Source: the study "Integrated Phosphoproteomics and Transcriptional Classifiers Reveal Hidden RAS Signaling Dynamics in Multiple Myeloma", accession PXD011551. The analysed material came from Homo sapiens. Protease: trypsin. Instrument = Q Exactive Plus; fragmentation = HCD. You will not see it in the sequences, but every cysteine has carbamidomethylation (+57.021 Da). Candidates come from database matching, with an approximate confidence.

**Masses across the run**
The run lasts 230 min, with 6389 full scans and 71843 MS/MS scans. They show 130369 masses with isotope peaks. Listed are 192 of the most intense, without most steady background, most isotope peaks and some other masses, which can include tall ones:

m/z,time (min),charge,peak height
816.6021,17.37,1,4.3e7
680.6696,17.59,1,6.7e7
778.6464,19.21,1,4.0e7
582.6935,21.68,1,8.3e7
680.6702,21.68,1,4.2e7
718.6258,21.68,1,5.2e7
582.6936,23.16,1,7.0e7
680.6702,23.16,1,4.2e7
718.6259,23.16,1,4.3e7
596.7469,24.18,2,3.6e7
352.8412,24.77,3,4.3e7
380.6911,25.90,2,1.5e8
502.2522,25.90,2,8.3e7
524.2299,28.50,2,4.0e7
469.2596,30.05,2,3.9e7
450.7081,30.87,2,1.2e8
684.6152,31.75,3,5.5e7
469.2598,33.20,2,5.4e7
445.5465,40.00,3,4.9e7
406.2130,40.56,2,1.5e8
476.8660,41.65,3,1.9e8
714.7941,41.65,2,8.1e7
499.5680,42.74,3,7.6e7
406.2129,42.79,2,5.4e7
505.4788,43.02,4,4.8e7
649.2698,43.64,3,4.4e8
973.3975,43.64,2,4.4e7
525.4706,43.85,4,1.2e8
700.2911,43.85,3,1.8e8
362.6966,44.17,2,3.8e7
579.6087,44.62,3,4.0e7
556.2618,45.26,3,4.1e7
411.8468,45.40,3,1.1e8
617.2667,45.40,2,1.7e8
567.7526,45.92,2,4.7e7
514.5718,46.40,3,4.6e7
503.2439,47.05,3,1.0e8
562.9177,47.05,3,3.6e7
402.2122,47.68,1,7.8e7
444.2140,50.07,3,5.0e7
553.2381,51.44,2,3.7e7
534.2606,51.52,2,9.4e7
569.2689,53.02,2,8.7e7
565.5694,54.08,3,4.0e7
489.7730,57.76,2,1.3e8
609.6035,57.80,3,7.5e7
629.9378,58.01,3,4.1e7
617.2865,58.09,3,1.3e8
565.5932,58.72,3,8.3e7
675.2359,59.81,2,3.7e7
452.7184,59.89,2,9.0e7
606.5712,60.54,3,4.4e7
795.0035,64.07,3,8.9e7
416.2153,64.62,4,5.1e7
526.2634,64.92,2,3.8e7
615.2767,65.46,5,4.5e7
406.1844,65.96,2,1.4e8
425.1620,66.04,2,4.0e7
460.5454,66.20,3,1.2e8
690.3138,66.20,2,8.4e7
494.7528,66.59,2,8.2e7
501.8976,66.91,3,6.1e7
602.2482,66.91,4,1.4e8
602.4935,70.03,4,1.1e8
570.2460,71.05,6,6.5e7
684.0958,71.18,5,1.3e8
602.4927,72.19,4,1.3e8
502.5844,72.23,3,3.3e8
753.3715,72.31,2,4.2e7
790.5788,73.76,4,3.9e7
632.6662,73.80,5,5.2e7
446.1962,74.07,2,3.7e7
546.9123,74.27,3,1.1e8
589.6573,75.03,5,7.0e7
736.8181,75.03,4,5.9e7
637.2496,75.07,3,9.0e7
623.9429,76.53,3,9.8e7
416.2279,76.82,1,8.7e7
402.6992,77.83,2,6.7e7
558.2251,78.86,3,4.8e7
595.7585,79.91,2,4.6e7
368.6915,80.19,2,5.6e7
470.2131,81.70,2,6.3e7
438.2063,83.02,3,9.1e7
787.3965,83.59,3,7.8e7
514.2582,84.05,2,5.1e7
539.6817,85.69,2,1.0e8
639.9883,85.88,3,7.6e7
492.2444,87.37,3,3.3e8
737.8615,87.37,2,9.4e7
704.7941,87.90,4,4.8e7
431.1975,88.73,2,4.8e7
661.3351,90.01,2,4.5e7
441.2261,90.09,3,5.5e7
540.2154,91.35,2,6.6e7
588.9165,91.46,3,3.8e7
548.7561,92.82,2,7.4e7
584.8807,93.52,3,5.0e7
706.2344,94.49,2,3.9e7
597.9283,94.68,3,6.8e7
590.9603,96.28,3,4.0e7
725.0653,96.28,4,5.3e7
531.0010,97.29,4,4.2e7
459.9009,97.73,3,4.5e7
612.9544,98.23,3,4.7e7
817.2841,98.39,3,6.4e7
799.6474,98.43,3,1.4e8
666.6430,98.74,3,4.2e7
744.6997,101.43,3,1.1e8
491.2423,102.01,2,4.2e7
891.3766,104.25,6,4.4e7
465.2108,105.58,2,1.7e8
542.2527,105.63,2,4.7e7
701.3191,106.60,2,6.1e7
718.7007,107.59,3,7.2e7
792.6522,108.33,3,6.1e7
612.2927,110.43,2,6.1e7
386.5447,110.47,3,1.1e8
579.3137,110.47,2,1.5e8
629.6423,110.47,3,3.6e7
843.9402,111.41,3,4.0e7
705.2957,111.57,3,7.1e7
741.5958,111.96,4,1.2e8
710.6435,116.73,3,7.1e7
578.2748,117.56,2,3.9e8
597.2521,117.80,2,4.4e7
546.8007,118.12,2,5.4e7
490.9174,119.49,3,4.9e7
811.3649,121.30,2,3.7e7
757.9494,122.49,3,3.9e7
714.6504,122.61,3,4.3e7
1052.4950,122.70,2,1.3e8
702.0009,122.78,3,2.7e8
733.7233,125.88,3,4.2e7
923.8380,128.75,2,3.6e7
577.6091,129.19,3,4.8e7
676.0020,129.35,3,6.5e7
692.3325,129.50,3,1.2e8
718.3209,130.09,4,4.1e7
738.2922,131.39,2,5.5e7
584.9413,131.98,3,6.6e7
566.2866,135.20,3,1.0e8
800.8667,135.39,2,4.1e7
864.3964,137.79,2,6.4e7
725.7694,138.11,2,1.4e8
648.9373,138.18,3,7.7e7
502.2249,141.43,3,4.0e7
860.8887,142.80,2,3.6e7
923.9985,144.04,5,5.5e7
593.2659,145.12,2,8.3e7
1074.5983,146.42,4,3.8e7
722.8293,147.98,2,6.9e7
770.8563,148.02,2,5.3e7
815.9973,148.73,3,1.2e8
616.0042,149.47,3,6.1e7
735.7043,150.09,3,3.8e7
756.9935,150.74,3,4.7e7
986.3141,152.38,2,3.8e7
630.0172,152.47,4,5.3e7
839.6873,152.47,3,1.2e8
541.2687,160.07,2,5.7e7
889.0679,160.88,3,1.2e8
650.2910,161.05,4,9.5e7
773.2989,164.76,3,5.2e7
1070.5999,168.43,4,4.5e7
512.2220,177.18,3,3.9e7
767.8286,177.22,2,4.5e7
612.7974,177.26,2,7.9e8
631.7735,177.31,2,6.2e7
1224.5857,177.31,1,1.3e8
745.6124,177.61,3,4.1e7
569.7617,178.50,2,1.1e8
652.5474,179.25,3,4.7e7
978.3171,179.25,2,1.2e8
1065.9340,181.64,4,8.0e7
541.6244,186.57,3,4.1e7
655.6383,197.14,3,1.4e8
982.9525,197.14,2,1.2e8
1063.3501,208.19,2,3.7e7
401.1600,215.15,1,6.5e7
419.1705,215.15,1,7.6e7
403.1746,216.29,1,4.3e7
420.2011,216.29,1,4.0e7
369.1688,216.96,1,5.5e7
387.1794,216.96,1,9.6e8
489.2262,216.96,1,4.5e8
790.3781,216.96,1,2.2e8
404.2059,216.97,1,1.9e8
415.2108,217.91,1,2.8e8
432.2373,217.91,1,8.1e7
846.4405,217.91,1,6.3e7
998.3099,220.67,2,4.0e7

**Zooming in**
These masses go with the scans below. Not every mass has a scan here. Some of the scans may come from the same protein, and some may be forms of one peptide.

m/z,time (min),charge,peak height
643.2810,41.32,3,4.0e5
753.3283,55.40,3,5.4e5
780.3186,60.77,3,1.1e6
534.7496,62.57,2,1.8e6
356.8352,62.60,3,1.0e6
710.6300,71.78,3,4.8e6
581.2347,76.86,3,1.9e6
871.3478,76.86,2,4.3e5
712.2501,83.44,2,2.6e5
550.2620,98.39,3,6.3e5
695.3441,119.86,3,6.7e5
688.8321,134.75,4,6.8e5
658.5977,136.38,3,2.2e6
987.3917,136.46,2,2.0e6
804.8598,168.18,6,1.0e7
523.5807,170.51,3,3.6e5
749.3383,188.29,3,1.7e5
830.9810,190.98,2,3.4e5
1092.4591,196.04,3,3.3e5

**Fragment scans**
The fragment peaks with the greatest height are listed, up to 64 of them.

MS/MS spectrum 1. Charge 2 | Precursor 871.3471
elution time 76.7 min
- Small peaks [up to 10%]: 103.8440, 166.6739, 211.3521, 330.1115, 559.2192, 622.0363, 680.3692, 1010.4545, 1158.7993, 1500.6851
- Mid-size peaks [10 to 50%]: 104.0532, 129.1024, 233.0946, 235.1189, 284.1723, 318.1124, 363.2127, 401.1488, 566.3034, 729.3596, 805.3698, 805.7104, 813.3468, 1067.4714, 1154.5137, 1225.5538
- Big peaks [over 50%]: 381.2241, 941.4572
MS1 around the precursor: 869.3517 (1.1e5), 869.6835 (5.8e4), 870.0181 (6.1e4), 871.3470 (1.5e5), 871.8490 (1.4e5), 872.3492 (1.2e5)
Sequences that fit:
1) ADMTASGS[Phospho]PDYGQPHK: fairly confident
2) ADMTAS[Phospho]GSPDYGQPHK: doubtful
Identified fragments, assuming the first: 104.0532 (imm(M)), 129.1024 (y1-H2O), 233.0946 (internal MT), 235.1189 (internal PH), 284.1723 (y2), 318.1124 (b3), 363.2127 (y3-H2O), 381.2241 (y3), 401.1488 (b4-H2O), 559.2192 (b6-H2O), 566.3034 (y5), 729.3596 (y6), 941.4572 (y8), 1154.5137 (y11-H3PO4), 1225.5538 (y12-H3PO4)

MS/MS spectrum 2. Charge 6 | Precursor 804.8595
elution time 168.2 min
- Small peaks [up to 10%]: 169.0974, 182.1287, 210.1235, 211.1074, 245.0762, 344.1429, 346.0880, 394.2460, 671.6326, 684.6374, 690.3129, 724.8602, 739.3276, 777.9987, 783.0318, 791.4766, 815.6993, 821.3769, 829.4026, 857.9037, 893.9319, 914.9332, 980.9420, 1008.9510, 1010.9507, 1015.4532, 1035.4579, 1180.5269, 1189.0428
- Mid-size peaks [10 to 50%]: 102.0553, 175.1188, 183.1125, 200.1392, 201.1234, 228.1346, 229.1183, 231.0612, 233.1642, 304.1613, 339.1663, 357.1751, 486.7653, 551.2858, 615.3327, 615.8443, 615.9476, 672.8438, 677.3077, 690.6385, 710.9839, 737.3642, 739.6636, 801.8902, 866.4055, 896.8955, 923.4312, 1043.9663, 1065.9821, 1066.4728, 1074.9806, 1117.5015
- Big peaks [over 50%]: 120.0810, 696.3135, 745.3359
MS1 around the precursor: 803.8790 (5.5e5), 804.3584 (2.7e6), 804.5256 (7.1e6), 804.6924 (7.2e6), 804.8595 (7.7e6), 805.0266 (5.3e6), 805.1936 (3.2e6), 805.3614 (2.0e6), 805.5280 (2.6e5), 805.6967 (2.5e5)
Sequences that fit: unidentified

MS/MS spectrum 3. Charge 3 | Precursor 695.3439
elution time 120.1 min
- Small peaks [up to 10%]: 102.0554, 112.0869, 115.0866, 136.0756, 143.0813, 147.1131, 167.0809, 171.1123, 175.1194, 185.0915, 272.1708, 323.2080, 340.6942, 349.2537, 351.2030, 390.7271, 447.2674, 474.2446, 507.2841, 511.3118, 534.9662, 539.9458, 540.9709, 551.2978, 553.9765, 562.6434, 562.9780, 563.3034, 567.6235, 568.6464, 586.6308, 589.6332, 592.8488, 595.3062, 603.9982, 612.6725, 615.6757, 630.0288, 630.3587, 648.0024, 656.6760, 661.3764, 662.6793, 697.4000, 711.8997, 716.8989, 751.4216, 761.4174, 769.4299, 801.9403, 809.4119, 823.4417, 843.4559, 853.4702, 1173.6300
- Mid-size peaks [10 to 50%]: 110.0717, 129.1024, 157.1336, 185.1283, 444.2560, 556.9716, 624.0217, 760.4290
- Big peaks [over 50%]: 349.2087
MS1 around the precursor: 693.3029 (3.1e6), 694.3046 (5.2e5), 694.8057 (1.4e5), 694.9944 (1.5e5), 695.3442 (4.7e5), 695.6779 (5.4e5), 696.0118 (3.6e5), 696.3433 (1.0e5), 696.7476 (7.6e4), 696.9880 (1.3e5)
Sequences that fit:
1) ALTT[Phospho]PTHYKLT[Phospho]PRPATR: leaning
2) ALT[Phospho]TPTHYKLT[Phospho]PRPATR: doubtful
Identified fragments, assuming the first: 110.0717 (imm(H)), 112.0869 (imm(R-NH3)), 136.0756 (imm(Y)), 157.1336 (a2), 175.1194 (y1), 185.1283 (b2), 340.6942 (y6-NH3²⁺), 349.2087 (y6²⁺), 390.7271 (y7-H3PO4²⁺), 444.2560 (y4), 447.2674 (y8-H3PO4²⁺), 511.3118 (y9-H3PO4²⁺), 551.2978 (y9-H2O²⁺), 592.8488 (y10-H3PO4²⁺), 661.3764 (y11-H3PO4²⁺), 662.6793 (precursor-H3PO4³⁺), 711.8997 (y12-H3PO4²⁺), 760.4290 (y13-H3PO4²⁺), 809.4119 (y13²⁺)

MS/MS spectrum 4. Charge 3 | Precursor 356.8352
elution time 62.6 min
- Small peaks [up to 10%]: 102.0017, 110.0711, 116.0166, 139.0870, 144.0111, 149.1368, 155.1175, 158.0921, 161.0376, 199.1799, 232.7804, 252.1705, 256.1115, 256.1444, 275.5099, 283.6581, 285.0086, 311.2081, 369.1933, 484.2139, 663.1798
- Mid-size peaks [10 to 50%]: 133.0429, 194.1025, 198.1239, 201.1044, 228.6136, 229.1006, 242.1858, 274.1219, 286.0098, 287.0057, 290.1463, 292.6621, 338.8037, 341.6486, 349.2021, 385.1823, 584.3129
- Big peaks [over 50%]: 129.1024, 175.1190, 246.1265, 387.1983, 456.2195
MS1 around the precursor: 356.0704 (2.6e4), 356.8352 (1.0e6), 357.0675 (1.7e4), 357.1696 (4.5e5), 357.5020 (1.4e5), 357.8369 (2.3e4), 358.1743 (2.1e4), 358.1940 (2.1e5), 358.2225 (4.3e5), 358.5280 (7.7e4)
Sequences that fit:
1) CLIKS[Phospho]PDR: confident
Identified fragments: 133.0429 (a1), 158.0921 (y1-NH3), 175.1190 (y1), 194.1025 (y3²⁺), 228.6136 (y4-H3PO4²⁺), 242.1858 (internal IK), 246.1265 (a2), 256.1115 (b2-H2O), 274.1219 (b2), 290.1463 (y2), 292.6621 (b5-H3PO4²⁺), 349.2021 (y6-H3PO4²⁺), 369.1933 (b3-H2O), 387.1983 (y3), 456.2195 (y4-H3PO4)

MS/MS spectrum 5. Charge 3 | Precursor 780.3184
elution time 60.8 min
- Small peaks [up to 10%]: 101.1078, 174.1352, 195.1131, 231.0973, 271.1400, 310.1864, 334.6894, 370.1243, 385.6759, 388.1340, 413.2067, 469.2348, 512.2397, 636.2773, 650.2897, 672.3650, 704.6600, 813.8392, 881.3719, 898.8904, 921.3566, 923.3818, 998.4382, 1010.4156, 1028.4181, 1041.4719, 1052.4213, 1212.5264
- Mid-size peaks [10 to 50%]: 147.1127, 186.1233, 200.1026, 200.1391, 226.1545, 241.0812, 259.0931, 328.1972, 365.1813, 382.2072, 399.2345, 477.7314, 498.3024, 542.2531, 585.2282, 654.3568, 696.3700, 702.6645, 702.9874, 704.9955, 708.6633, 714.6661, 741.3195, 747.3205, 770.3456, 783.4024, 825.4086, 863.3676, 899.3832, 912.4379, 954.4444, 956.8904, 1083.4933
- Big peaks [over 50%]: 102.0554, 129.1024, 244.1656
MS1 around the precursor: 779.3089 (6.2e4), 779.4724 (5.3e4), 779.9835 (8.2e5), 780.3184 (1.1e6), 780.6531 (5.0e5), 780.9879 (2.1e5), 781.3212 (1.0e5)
Sequences that fit:
1) KAQAVS[Phospho]EEEEEEEGKSSS[Phospho]PK picked at isotope +1: leaning
2) KAQAVS[Phospho]EEEEEEEGKS[Phospho]SSPK picked at isotope +1: doubtful
3) KAQAVS[Phospho]EEEEEEEGKSS[Phospho]SPK picked at isotope +1: doubtful
Identified fragments, assuming the first: 101.1078 (a1), 102.0554 (imm(E)), 129.1024 (y1-H2O), 147.1127 (y1), 186.1233 (internal GK), 200.1026 (internal AQ), 200.1391 (b2), 226.1545 (y2-H2O), 231.0973 (internal EE-CO), 241.0812 (internal EE-H2O), 244.1656 (y2), 259.0931 (internal EE), 271.1400 (internal AQA), 310.1864 (b3-H2O), 328.1972 (b3), 370.1243 (internal EEE-H2O), 382.2072 (b4-NH3), 385.6759 (y7²⁺), 388.1340 (internal EEE), 399.2345 (b4), 413.2067 (b8-H3PO4²⁺), 477.7314 (b9-H3PO4²⁺), 498.3024 (b5), 542.2531 (b10-H3PO4²⁺), 585.2282 (y5), 672.3650 (y7-H3PO4), 696.3700 (b7-H3PO4), 747.3205 (precursor-H3PO4³⁺), 770.3456 (y7), 825.4086 (b8-H3PO4), 881.3719 (y8-H2O), 899.3832 (y8), 923.3818 (b8), 954.4444 (b9-H3PO4), 956.8904 (y17-H3PO4²⁺), 1010.4156 (y9-H2O), 1028.4181 (y9), 1052.4213 (b9), 1083.4933 (b10-H3PO4), 1212.5264 (b11-H3PO4)

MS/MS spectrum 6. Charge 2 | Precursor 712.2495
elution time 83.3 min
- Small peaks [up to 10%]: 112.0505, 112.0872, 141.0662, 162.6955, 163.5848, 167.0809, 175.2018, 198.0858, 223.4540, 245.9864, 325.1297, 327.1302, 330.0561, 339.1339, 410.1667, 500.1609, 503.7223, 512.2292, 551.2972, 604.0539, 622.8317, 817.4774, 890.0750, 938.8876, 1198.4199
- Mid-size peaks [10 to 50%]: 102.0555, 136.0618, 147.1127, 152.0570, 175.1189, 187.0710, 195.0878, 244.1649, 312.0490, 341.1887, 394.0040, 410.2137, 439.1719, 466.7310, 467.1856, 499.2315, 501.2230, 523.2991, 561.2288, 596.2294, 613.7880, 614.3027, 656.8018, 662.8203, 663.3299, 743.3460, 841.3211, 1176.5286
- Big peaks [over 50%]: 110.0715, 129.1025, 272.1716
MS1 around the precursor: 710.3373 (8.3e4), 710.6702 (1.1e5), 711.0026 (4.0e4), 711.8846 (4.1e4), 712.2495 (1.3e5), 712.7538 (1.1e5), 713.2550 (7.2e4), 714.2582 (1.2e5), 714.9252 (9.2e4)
Sequences that fit:
1) ADTS[Phospho]QEICS[Phospho]PR: tentative
2) ADT[Phospho]SQEICS[Phospho]PR: tentative
Identified fragments, assuming the first: 102.0555 (imm(E)), 112.0872 (imm(R-NH3)), 175.1189 (y1), 187.0710 (b2), 272.1716 (y2), 439.1719 (y3), 501.2230 (y4-H3PO4), 614.3027 (y5-H3PO4), 743.3460 (y6-H3PO4), 841.3211 (y6)

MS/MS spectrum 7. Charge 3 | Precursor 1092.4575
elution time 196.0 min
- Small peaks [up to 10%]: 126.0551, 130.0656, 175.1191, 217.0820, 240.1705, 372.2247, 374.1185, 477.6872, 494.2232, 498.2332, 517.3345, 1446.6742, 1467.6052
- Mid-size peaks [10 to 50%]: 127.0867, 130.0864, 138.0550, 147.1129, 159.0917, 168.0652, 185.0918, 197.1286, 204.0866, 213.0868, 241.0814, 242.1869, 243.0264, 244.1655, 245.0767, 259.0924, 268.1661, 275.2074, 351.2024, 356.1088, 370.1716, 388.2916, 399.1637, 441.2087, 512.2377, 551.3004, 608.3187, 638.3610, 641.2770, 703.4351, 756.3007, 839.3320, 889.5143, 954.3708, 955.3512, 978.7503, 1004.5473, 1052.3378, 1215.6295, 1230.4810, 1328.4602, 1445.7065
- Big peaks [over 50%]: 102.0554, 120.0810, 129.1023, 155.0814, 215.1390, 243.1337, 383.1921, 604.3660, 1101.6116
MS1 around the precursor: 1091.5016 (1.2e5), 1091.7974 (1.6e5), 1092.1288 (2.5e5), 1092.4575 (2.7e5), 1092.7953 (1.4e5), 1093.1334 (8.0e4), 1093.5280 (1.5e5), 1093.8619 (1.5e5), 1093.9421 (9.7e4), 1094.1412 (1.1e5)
Sequences that fit:
1) LEPGLDEEDT[Phospho]DFEEEDDNPDWVSELKK picked at isotope +2: confident
Identified fragments: 102.0554 (imm(E)), 120.0810 (imm(F)), 127.0867 (internal PG-CO), 129.1023 (y1-H2O), 130.0864 (y1-NH3), 147.1129 (y1), 155.0814 (internal PG), 159.0917 (imm(W)), 185.0918 (internal PD-CO), 213.0868 (internal PD), 215.1390 (a2), 217.0820 (internal SE), 241.0814 (internal EE-H2O), 242.1869 (internal LK), 243.1337 (b2), 245.0767 (internal DE), 259.0924 (internal EE), 268.1661 (internal PGL), 275.2074 (y2), 356.1088 (internal DEE-H2O), 374.1185 (internal DEE), 383.1921 (internal PGLD), 388.2916 (y3), 399.1637 (internal PDW), 498.2332 (internal PDWV), 512.2377 (internal PGLDE), 517.3345 (y4), 551.3004 (y9²⁺), 604.3660 (y5), 608.3187 (y10²⁺), 641.2770 (internal PGLDEE), 703.4351 (y6), 889.5143 (y7), 1004.5473 (y8), 1215.6295 (y10)

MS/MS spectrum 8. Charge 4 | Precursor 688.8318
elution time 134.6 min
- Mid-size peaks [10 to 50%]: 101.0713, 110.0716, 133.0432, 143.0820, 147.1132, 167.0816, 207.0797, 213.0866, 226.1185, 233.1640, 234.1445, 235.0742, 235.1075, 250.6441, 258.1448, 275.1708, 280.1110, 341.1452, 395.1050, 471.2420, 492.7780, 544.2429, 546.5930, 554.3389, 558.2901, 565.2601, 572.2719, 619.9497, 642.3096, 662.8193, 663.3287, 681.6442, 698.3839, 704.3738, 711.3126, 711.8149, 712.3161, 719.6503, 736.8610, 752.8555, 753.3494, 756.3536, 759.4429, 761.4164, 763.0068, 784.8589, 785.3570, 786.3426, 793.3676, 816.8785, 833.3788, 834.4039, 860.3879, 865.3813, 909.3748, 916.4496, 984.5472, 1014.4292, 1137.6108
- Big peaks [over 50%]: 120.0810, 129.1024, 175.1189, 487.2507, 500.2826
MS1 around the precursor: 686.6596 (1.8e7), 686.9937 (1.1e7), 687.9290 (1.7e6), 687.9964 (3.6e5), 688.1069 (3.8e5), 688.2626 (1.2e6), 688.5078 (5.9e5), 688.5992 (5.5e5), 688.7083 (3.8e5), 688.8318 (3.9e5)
Sequences that fit:
1) RGAWGNNM[Oxidation]NSGLNKS[Phospho]PPLGGAQTISK picked at isotope +1: tentative
2) RGAWGNNM[Oxidation]NS[Phospho]GLNKSPPLGGAQTISK picked at isotope +1: doubtful
Identified fragments, assuming the first: 101.0713 (imm(Q)), 129.1024 (y1-H2O), 147.1132 (y1), 234.1445 (y2), 471.2420 (b4), 642.3096 (b6), 756.3536 (b7), 761.4164 (y8), 793.3676 (b15-H3PO4²⁺), 916.4496 (y18-NH3²⁺)

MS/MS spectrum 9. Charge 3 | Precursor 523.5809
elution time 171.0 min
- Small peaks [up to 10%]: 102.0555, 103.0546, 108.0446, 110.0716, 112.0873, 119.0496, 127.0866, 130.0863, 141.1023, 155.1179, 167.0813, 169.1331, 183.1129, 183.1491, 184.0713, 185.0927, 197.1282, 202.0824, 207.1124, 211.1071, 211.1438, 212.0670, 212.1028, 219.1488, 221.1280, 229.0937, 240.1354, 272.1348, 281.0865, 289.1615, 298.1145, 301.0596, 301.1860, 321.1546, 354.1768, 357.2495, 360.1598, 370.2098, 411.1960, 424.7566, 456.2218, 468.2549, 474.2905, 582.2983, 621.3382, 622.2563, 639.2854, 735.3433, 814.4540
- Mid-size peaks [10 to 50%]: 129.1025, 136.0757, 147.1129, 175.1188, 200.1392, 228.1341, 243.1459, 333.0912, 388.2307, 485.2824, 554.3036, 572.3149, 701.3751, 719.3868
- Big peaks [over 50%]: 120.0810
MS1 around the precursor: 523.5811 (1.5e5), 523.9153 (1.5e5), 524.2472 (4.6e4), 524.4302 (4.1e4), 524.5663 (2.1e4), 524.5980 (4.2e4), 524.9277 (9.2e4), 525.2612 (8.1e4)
Sequences that fit:
1) NLNNS[Phospho]NLFSPVNR: confident
Identified fragments: 112.0873 (imm(R-NH3)), 120.0810 (imm(F)), 167.0813 (internal SP-H2O), 169.1331 (internal PV-CO), 175.1188 (y1), 185.0927 (internal SP), 197.1282 (internal PV), 200.1392 (a2), 211.1071 (b2-NH3), 228.1341 (b2), 229.0937 (internal NN), 243.1459 (y4²⁺), 272.1348 (y2-NH3), 289.1615 (y2), 388.2307 (y3), 456.2218 (b4), 468.2549 (y4-NH3), 485.2824 (y4), 554.3036 (y5-H2O), 572.3149 (y5), 639.2854 (b6-H3PO4), 701.3751 (y6-H2O), 719.3868 (y6), 814.4540 (y7-H2O)

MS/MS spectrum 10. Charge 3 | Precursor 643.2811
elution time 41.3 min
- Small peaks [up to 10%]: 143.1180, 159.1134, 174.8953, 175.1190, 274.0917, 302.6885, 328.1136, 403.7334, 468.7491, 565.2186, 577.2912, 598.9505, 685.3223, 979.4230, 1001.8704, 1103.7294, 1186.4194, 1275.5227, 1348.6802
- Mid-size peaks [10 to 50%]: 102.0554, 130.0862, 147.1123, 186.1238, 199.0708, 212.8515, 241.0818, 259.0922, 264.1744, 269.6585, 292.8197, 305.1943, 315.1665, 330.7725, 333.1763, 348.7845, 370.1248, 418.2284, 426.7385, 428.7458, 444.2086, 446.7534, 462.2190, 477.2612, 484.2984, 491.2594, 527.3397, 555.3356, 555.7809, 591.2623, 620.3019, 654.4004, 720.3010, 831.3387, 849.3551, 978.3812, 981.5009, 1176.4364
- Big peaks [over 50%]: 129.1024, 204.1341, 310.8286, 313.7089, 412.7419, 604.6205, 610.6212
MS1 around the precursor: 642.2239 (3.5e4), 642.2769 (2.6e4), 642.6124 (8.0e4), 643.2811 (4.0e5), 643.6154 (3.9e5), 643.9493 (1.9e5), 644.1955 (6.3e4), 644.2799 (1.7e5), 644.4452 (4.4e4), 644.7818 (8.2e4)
Sequences that fit:
1) RKAQAVS[Phospho]EEEEEEEGK: confident
Identified fragments: 102.0554 (imm(E)), 129.1024 (y1-H2O), 130.0862 (y1-NH3), 147.1123 (y1), 186.1238 (y2-H2O), 204.1341 (y2), 241.0818 (internal EE-H2O), 259.0922 (internal EE), 269.6585 (b5-NH3²⁺), 315.1665 (y3-H2O), 333.1763 (y3), 426.7385 (b8-H3PO4²⁺), 444.2086 (y4-H2O), 462.2190 (y4), 484.2984 (b4), 491.2594 (b9-H3PO4²⁺), 527.3397 (a5), 555.3356 (b5), 555.7809 (b10-H3PO4²⁺), 591.2623 (y5), 610.6212 (precursor-H3PO4³⁺), 620.3019 (b11-H3PO4²⁺), 654.4004 (b6), 720.3010 (y6), 831.3387 (y7-H2O), 849.3551 (y7), 978.3812 (y8), 981.5009 (b9-H3PO4), 1275.5227 (y11-H3PO4)

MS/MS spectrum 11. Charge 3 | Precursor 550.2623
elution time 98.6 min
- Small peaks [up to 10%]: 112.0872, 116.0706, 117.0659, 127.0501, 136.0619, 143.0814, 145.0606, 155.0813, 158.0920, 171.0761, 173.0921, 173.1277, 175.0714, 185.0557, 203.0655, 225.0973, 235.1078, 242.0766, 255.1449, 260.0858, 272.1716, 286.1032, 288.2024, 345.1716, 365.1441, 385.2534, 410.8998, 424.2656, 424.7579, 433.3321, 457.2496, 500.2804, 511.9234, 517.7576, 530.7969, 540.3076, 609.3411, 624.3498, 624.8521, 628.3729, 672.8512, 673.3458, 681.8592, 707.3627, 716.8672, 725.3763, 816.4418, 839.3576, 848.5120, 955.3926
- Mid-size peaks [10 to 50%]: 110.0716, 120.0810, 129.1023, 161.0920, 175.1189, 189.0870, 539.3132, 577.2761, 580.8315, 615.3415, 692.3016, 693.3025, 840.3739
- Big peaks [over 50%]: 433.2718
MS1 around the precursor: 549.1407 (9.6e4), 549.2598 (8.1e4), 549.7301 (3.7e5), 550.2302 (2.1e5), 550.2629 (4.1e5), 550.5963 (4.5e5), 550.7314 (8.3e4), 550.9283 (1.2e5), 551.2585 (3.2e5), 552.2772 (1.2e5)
Sequences that fit:
1) TSDST[Phospho]PDPQRVPLR: fairly confident
Identified fragments: 112.0872 (imm(R-NH3)), 158.0920 (y1-NH3), 161.0920 (a2), 171.0761 (b2-H2O), 175.0714 (internal SD-CO), 175.1189 (y1), 185.0557 (internal SD-H2O), 189.0870 (b2), 203.0655 (internal SD), 286.1032 (b3-H2O), 288.2024 (y2), 385.2534 (y3), 424.7579 (y7-NH3²⁺), 433.2718 (y7²⁺), 530.7969 (y9-NH3²⁺), 539.3132 (y9²⁺), 580.8315 (y10-H3PO4²⁺), 624.3498 (y11-H3PO4²⁺), 681.8592 (y12-H3PO4²⁺), 725.3763 (y13-H3PO4²⁺), 848.5120 (y7-NH3)

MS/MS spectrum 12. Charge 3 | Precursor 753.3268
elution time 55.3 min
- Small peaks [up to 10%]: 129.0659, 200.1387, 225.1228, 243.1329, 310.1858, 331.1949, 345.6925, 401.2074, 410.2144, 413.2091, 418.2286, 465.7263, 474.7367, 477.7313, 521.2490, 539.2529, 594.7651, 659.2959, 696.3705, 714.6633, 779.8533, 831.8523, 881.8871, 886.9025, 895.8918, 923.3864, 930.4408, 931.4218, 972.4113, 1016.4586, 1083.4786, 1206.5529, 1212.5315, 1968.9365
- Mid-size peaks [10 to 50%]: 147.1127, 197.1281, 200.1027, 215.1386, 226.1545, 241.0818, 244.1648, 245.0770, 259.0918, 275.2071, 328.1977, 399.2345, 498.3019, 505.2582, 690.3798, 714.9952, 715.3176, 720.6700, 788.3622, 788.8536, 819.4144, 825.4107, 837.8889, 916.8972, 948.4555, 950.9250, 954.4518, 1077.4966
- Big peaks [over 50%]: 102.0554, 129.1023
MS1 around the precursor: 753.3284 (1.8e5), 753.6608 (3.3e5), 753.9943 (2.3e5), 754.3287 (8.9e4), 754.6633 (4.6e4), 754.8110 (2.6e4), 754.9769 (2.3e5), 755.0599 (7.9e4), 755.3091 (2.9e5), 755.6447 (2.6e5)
Sequences that fit:
1) KAQAVS[Phospho]EEEEEEEGKSSSPK: confident
Identified fragments: 102.0554 (imm(E)), 129.1023 (y1-H2O), 147.1127 (y1), 200.1027 (internal AQ), 200.1387 (b2), 226.1545 (y2-H2O), 241.0818 (internal EE-H2O), 244.1648 (y2), 259.0918 (internal EE), 310.1858 (b3-H2O), 328.1977 (b3), 331.1949 (y3), 345.6925 (y7²⁺), 399.2345 (b4), 401.2074 (y4-NH3), 410.2144 (y8²⁺), 413.2091 (b8-H3PO4²⁺), 418.2286 (y4), 465.7263 (y9-H2O²⁺), 474.7367 (y9²⁺), 477.7313 (b9-H3PO4²⁺), 498.3019 (b5), 505.2582 (y5), 539.2529 (y10²⁺), 594.7651 (y11-H2O²⁺), 659.2959 (y12-H2O²⁺), 690.3798 (y7), 696.3705 (b7-H3PO4), 720.6700 (precursor-H3PO4³⁺), 819.4144 (y8), 825.4107 (b8-H3PO4), 831.8523 (y15-H3PO4²⁺), 916.8972 (y17-H3PO4²⁺), 923.3864 (b8), 930.4408 (y9-H2O), 931.4218 (y9-NH3), 948.4555 (y9), 954.4518 (b9-H3PO4), 1016.4586 (y19-H3PO4²⁺), 1077.4966 (y10), 1083.4786 (b10-H3PO4), 1206.5529 (y11), 1212.5315 (b11-H3PO4)

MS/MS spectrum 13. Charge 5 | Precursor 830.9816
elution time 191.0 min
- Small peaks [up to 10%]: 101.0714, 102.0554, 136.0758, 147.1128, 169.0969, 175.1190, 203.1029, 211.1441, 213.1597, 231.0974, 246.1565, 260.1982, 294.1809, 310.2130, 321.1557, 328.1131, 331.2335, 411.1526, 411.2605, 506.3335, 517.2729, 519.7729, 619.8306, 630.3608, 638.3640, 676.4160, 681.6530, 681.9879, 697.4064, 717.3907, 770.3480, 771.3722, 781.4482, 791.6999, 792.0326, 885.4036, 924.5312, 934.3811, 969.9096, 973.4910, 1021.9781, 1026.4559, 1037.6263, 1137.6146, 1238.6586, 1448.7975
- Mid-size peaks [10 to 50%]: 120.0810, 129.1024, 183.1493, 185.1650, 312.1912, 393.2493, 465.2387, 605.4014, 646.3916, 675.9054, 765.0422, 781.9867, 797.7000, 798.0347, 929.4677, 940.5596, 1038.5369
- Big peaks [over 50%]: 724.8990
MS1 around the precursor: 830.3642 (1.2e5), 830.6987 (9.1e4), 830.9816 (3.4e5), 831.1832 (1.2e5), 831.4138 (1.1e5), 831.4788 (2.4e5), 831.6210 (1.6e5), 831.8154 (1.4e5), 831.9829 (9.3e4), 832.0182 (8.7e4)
Sequences that fit:
1) TEAGAETRS[Phospho]PGKAEAESDALPDDTVIESEALPSDIAAEAR picked at isotope +1: tentative
2) TEAGAETRSPGKAEAES[Phospho]DALPDDTVIESEALPSDIAAEAR picked at isotope +1: doubtful
3) TEAGAET[Phospho]RSPGKAEAESDALPDDTVIESEALPSDIAAEAR picked at isotope +1: doubtful
Identified fragments, assuming the first: 102.0554 (imm(E)), 175.1190 (y1), 203.1029 (a2), 231.0974 (b2), 246.1565 (y2), 465.2387 (y9²⁺), 517.2729 (y5), 630.3608 (y6), 885.4036 (b9-H3PO4), 929.4677 (y9), 934.3811 (b18²⁺), 969.9096 (b19²⁺), 1026.4559 (b20²⁺)

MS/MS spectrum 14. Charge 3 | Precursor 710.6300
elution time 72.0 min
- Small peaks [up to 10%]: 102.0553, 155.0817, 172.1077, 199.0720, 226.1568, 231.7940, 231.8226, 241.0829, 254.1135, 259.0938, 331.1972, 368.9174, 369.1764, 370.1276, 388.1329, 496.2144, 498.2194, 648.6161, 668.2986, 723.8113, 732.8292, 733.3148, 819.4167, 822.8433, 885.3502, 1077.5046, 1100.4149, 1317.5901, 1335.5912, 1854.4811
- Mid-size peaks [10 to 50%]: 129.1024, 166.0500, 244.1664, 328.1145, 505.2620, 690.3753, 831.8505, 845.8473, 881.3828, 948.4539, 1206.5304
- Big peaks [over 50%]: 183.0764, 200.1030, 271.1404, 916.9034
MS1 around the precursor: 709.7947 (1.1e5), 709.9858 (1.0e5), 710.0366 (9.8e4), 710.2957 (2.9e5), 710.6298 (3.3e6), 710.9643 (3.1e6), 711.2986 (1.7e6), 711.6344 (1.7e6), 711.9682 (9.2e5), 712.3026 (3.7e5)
Relative to scan 12, the neutral mass is about 128.09 Da lighter. Shared peaks include that scan's y2, y3, y5, y7, y8, y9 and y10. Moved by the same mass: scan 12's b3 to 200.1030 (b2 here), b4 to 271.1404 (b3 here).
Sequences that fit:
1) AQAVS[Phospho]EEEEEEEGKSSSPK: confident
Identified fragments: 102.0553 (imm(E)), 129.1024 (y1-H2O), 172.1077 (a2), 183.0764 (b2-NH3), 200.1030 (b2), 226.1568 (y2-H2O), 241.0829 (internal EE-H2O), 244.1664 (y2), 254.1135 (b3-NH3), 259.0938 (internal EE), 271.1404 (b3), 331.1972 (y3), 388.1329 (internal EEE), 505.2620 (y5), 668.2986 (y12²⁺), 690.3753 (y7), 723.8113 (y13-H2O²⁺), 819.4167 (y8), 831.8505 (y15-H3PO4²⁺), 881.3828 (y16-H3PO4²⁺), 916.9034 (y17-H3PO4²⁺), 948.4539 (y9), 1077.5046 (y10), 1317.5901 (y12-H2O), 1335.5912 (y12)

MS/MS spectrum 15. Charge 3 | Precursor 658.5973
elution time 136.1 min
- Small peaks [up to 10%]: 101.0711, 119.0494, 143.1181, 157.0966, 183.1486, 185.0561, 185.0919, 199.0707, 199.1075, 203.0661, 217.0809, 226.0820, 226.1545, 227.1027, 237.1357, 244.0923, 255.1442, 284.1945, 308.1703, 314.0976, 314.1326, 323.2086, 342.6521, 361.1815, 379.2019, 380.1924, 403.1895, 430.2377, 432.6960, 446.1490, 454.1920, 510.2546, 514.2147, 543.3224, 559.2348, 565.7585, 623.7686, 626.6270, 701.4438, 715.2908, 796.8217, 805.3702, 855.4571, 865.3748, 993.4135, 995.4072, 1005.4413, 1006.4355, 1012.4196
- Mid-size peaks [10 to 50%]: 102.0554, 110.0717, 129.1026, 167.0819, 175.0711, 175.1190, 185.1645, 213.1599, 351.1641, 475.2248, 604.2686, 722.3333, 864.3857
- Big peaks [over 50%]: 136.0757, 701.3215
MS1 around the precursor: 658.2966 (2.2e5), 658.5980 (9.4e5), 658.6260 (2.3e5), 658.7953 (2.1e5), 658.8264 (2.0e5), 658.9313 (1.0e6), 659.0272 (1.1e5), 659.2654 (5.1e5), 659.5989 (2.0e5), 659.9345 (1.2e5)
Sequences that fit:
1) DSENLAS[Phospho]PSEYPENGER: fairly confident
Identified fragments: 102.0554 (imm(E)), 136.0757 (imm(Y)), 157.0966 (internal PS-CO), 167.0819 (internal PS-H2O), 175.0711 (a2), 175.1190 (y1), 185.0561 (b2-H2O), 185.0919 (internal PS), 199.0707 (internal SE-H2O), 199.1075 (internal PE-CO), 203.0661 (b2), 217.0809 (internal SE), 226.0820 (internal EN-H2O), 227.1027 (internal PE), 244.0923 (internal EN), 314.0976 (b3-H2O), 314.1326 (internal PSE), 342.6521 (y6-NH3²⁺), 351.1641 (y6²⁺), 361.1815 (y3), 432.6960 (y7²⁺), 446.1490 (b4), 475.2248 (y4), 559.2348 (b5), 604.2686 (y5), 623.7686 (y11-H3PO4²⁺), 701.3215 (y6), 864.3857 (y7), 1012.4196 (b10-H3PO4)

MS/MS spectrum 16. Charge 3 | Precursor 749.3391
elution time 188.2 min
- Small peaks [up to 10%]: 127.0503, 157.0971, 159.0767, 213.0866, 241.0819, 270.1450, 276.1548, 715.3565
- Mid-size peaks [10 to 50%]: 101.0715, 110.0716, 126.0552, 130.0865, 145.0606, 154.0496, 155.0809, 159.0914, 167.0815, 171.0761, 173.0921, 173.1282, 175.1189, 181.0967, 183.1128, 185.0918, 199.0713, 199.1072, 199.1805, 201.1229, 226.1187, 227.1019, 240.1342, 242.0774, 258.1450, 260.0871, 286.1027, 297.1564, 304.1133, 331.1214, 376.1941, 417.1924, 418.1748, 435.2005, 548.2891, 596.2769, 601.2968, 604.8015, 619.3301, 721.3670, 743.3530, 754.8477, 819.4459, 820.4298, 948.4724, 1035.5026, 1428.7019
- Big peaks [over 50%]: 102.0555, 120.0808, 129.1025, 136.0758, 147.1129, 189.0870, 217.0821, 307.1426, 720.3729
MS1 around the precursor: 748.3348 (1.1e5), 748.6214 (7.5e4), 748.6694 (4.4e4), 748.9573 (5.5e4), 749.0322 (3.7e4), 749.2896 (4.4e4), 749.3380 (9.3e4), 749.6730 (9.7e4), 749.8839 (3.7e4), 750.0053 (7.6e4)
Sequences that fit:
1) SESTDSLGGLS[Phospho]PSEVTAIQCK: fairly confident
Identified fragments: 101.0715 (imm(Q)), 102.0555 (imm(E)), 129.1025 (y1-H2O), 130.0865 (y1-NH3), 147.1129 (y1), 155.0809 (internal TA-H2O), 157.0971 (internal PS-CO), 167.0815 (internal PS-H2O), 173.0921 (internal TA), 173.1282 (internal SL-CO), 183.1128 (internal SL-H2O), 185.0918 (internal PS), 189.0870 (a2), 199.0713 (b2-H2O), 201.1229 (internal SL), 217.0821 (b2), 240.1342 (internal SLG-H2O), 258.1450 (internal SLG), 286.1027 (b3-H2O), 304.1133 (b3), 307.1426 (y2), 417.1924 (y3-H2O), 418.1748 (y3-NH3), 435.2005 (y3), 548.2891 (y4), 601.2968 (y11-H3PO4²⁺), 619.3301 (y5), 720.3729 (y6), 754.8477 (y14-H2O²⁺), 819.4459 (y7), 948.4724 (y8), 1035.5026 (y9), 1428.7019 (y14-H3PO4)

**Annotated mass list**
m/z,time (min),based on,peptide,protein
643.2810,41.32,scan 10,RKAQAVS[Phospho]EEEEEEEGK,DDX24
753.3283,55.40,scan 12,KAQAVS[Phospho]EEEEEEEGKSSSPK,DDX24
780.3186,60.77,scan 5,KAQAVS[Phospho]EEEEEEEGKSSS[Phospho]PK picked at isotope +1 (site uncertain),DDX24
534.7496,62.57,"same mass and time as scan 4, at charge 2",CLIKS[Phospho]PDR,NUP98
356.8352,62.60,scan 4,CLIKS[Phospho]PDR,NUP98
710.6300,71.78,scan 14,AQAVS[Phospho]EEEEEEEGKSSSPK,DDX24
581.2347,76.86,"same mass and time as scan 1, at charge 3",ADMTASGS[Phospho]PDYGQPHK (site uncertain),FLI1
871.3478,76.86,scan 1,ADMTASGS[Phospho]PDYGQPHK (site uncertain),FLI1
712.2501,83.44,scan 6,ADTS[Phospho]QEICS[Phospho]PR (site uncertain),NUP98
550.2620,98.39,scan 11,TSDST[Phospho]PDPQRVPLR,NUP98
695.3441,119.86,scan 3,ALTT[Phospho]PTHYKLT[Phospho]PRPATR (site uncertain),NUP98
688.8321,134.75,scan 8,RGAWGNNM[Oxidation]NSGLNKS[Phospho]PPLGGAQTISK picked at isotope +1 (site uncertain),FLI1
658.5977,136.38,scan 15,DSENLAS[Phospho]PSEYPENGER,NUP98
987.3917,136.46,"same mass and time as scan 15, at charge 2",DSENLAS[Phospho]PSEYPENGER,NUP98
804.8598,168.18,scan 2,unassigned,-
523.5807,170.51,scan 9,NLNNS[Phospho]NLFSPVNR,NUP98
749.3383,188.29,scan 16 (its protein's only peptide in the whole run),SESTDSLGGLS[Phospho]PSEVTAIQCK,MCM3AP (rests on one peptide)
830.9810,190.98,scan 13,TEAGAETRS[Phospho]PGKAEAESDALPDDTVIESEALPSDIAAEAR picked at isotope +1 (site uncertain),DDX24
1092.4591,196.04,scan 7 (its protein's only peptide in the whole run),LEPGLDEEDT[Phospho]DFEEEDDNPDWVSELKK picked at isotope +2,NEK3 (rests on one peptide)

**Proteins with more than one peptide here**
- Scans 1 and 8: 2 peptides of Friend leukemia integration 1 transcription factor (FLI1, Q01543). These scans cover residues 32-47 and 227-252 of its 452 residues.
- Scans 3, 4, 6, 9, 11 and 15: 6 peptides of Nuclear pore complex protein Nup98-Nup96 (NUP98, P52948). These scans cover residues 543-559, 604-633, 835-842, 1020-1030 and 1768-1781 of its 1817 residues.
- Scans 5, 10, 12, 13 and 14: 4 peptides of ATP-dependent RNA helicase DDX24 (DDX24, Q9GZR7). These scans cover residues 76-96 and 279-318 of its 859 residues.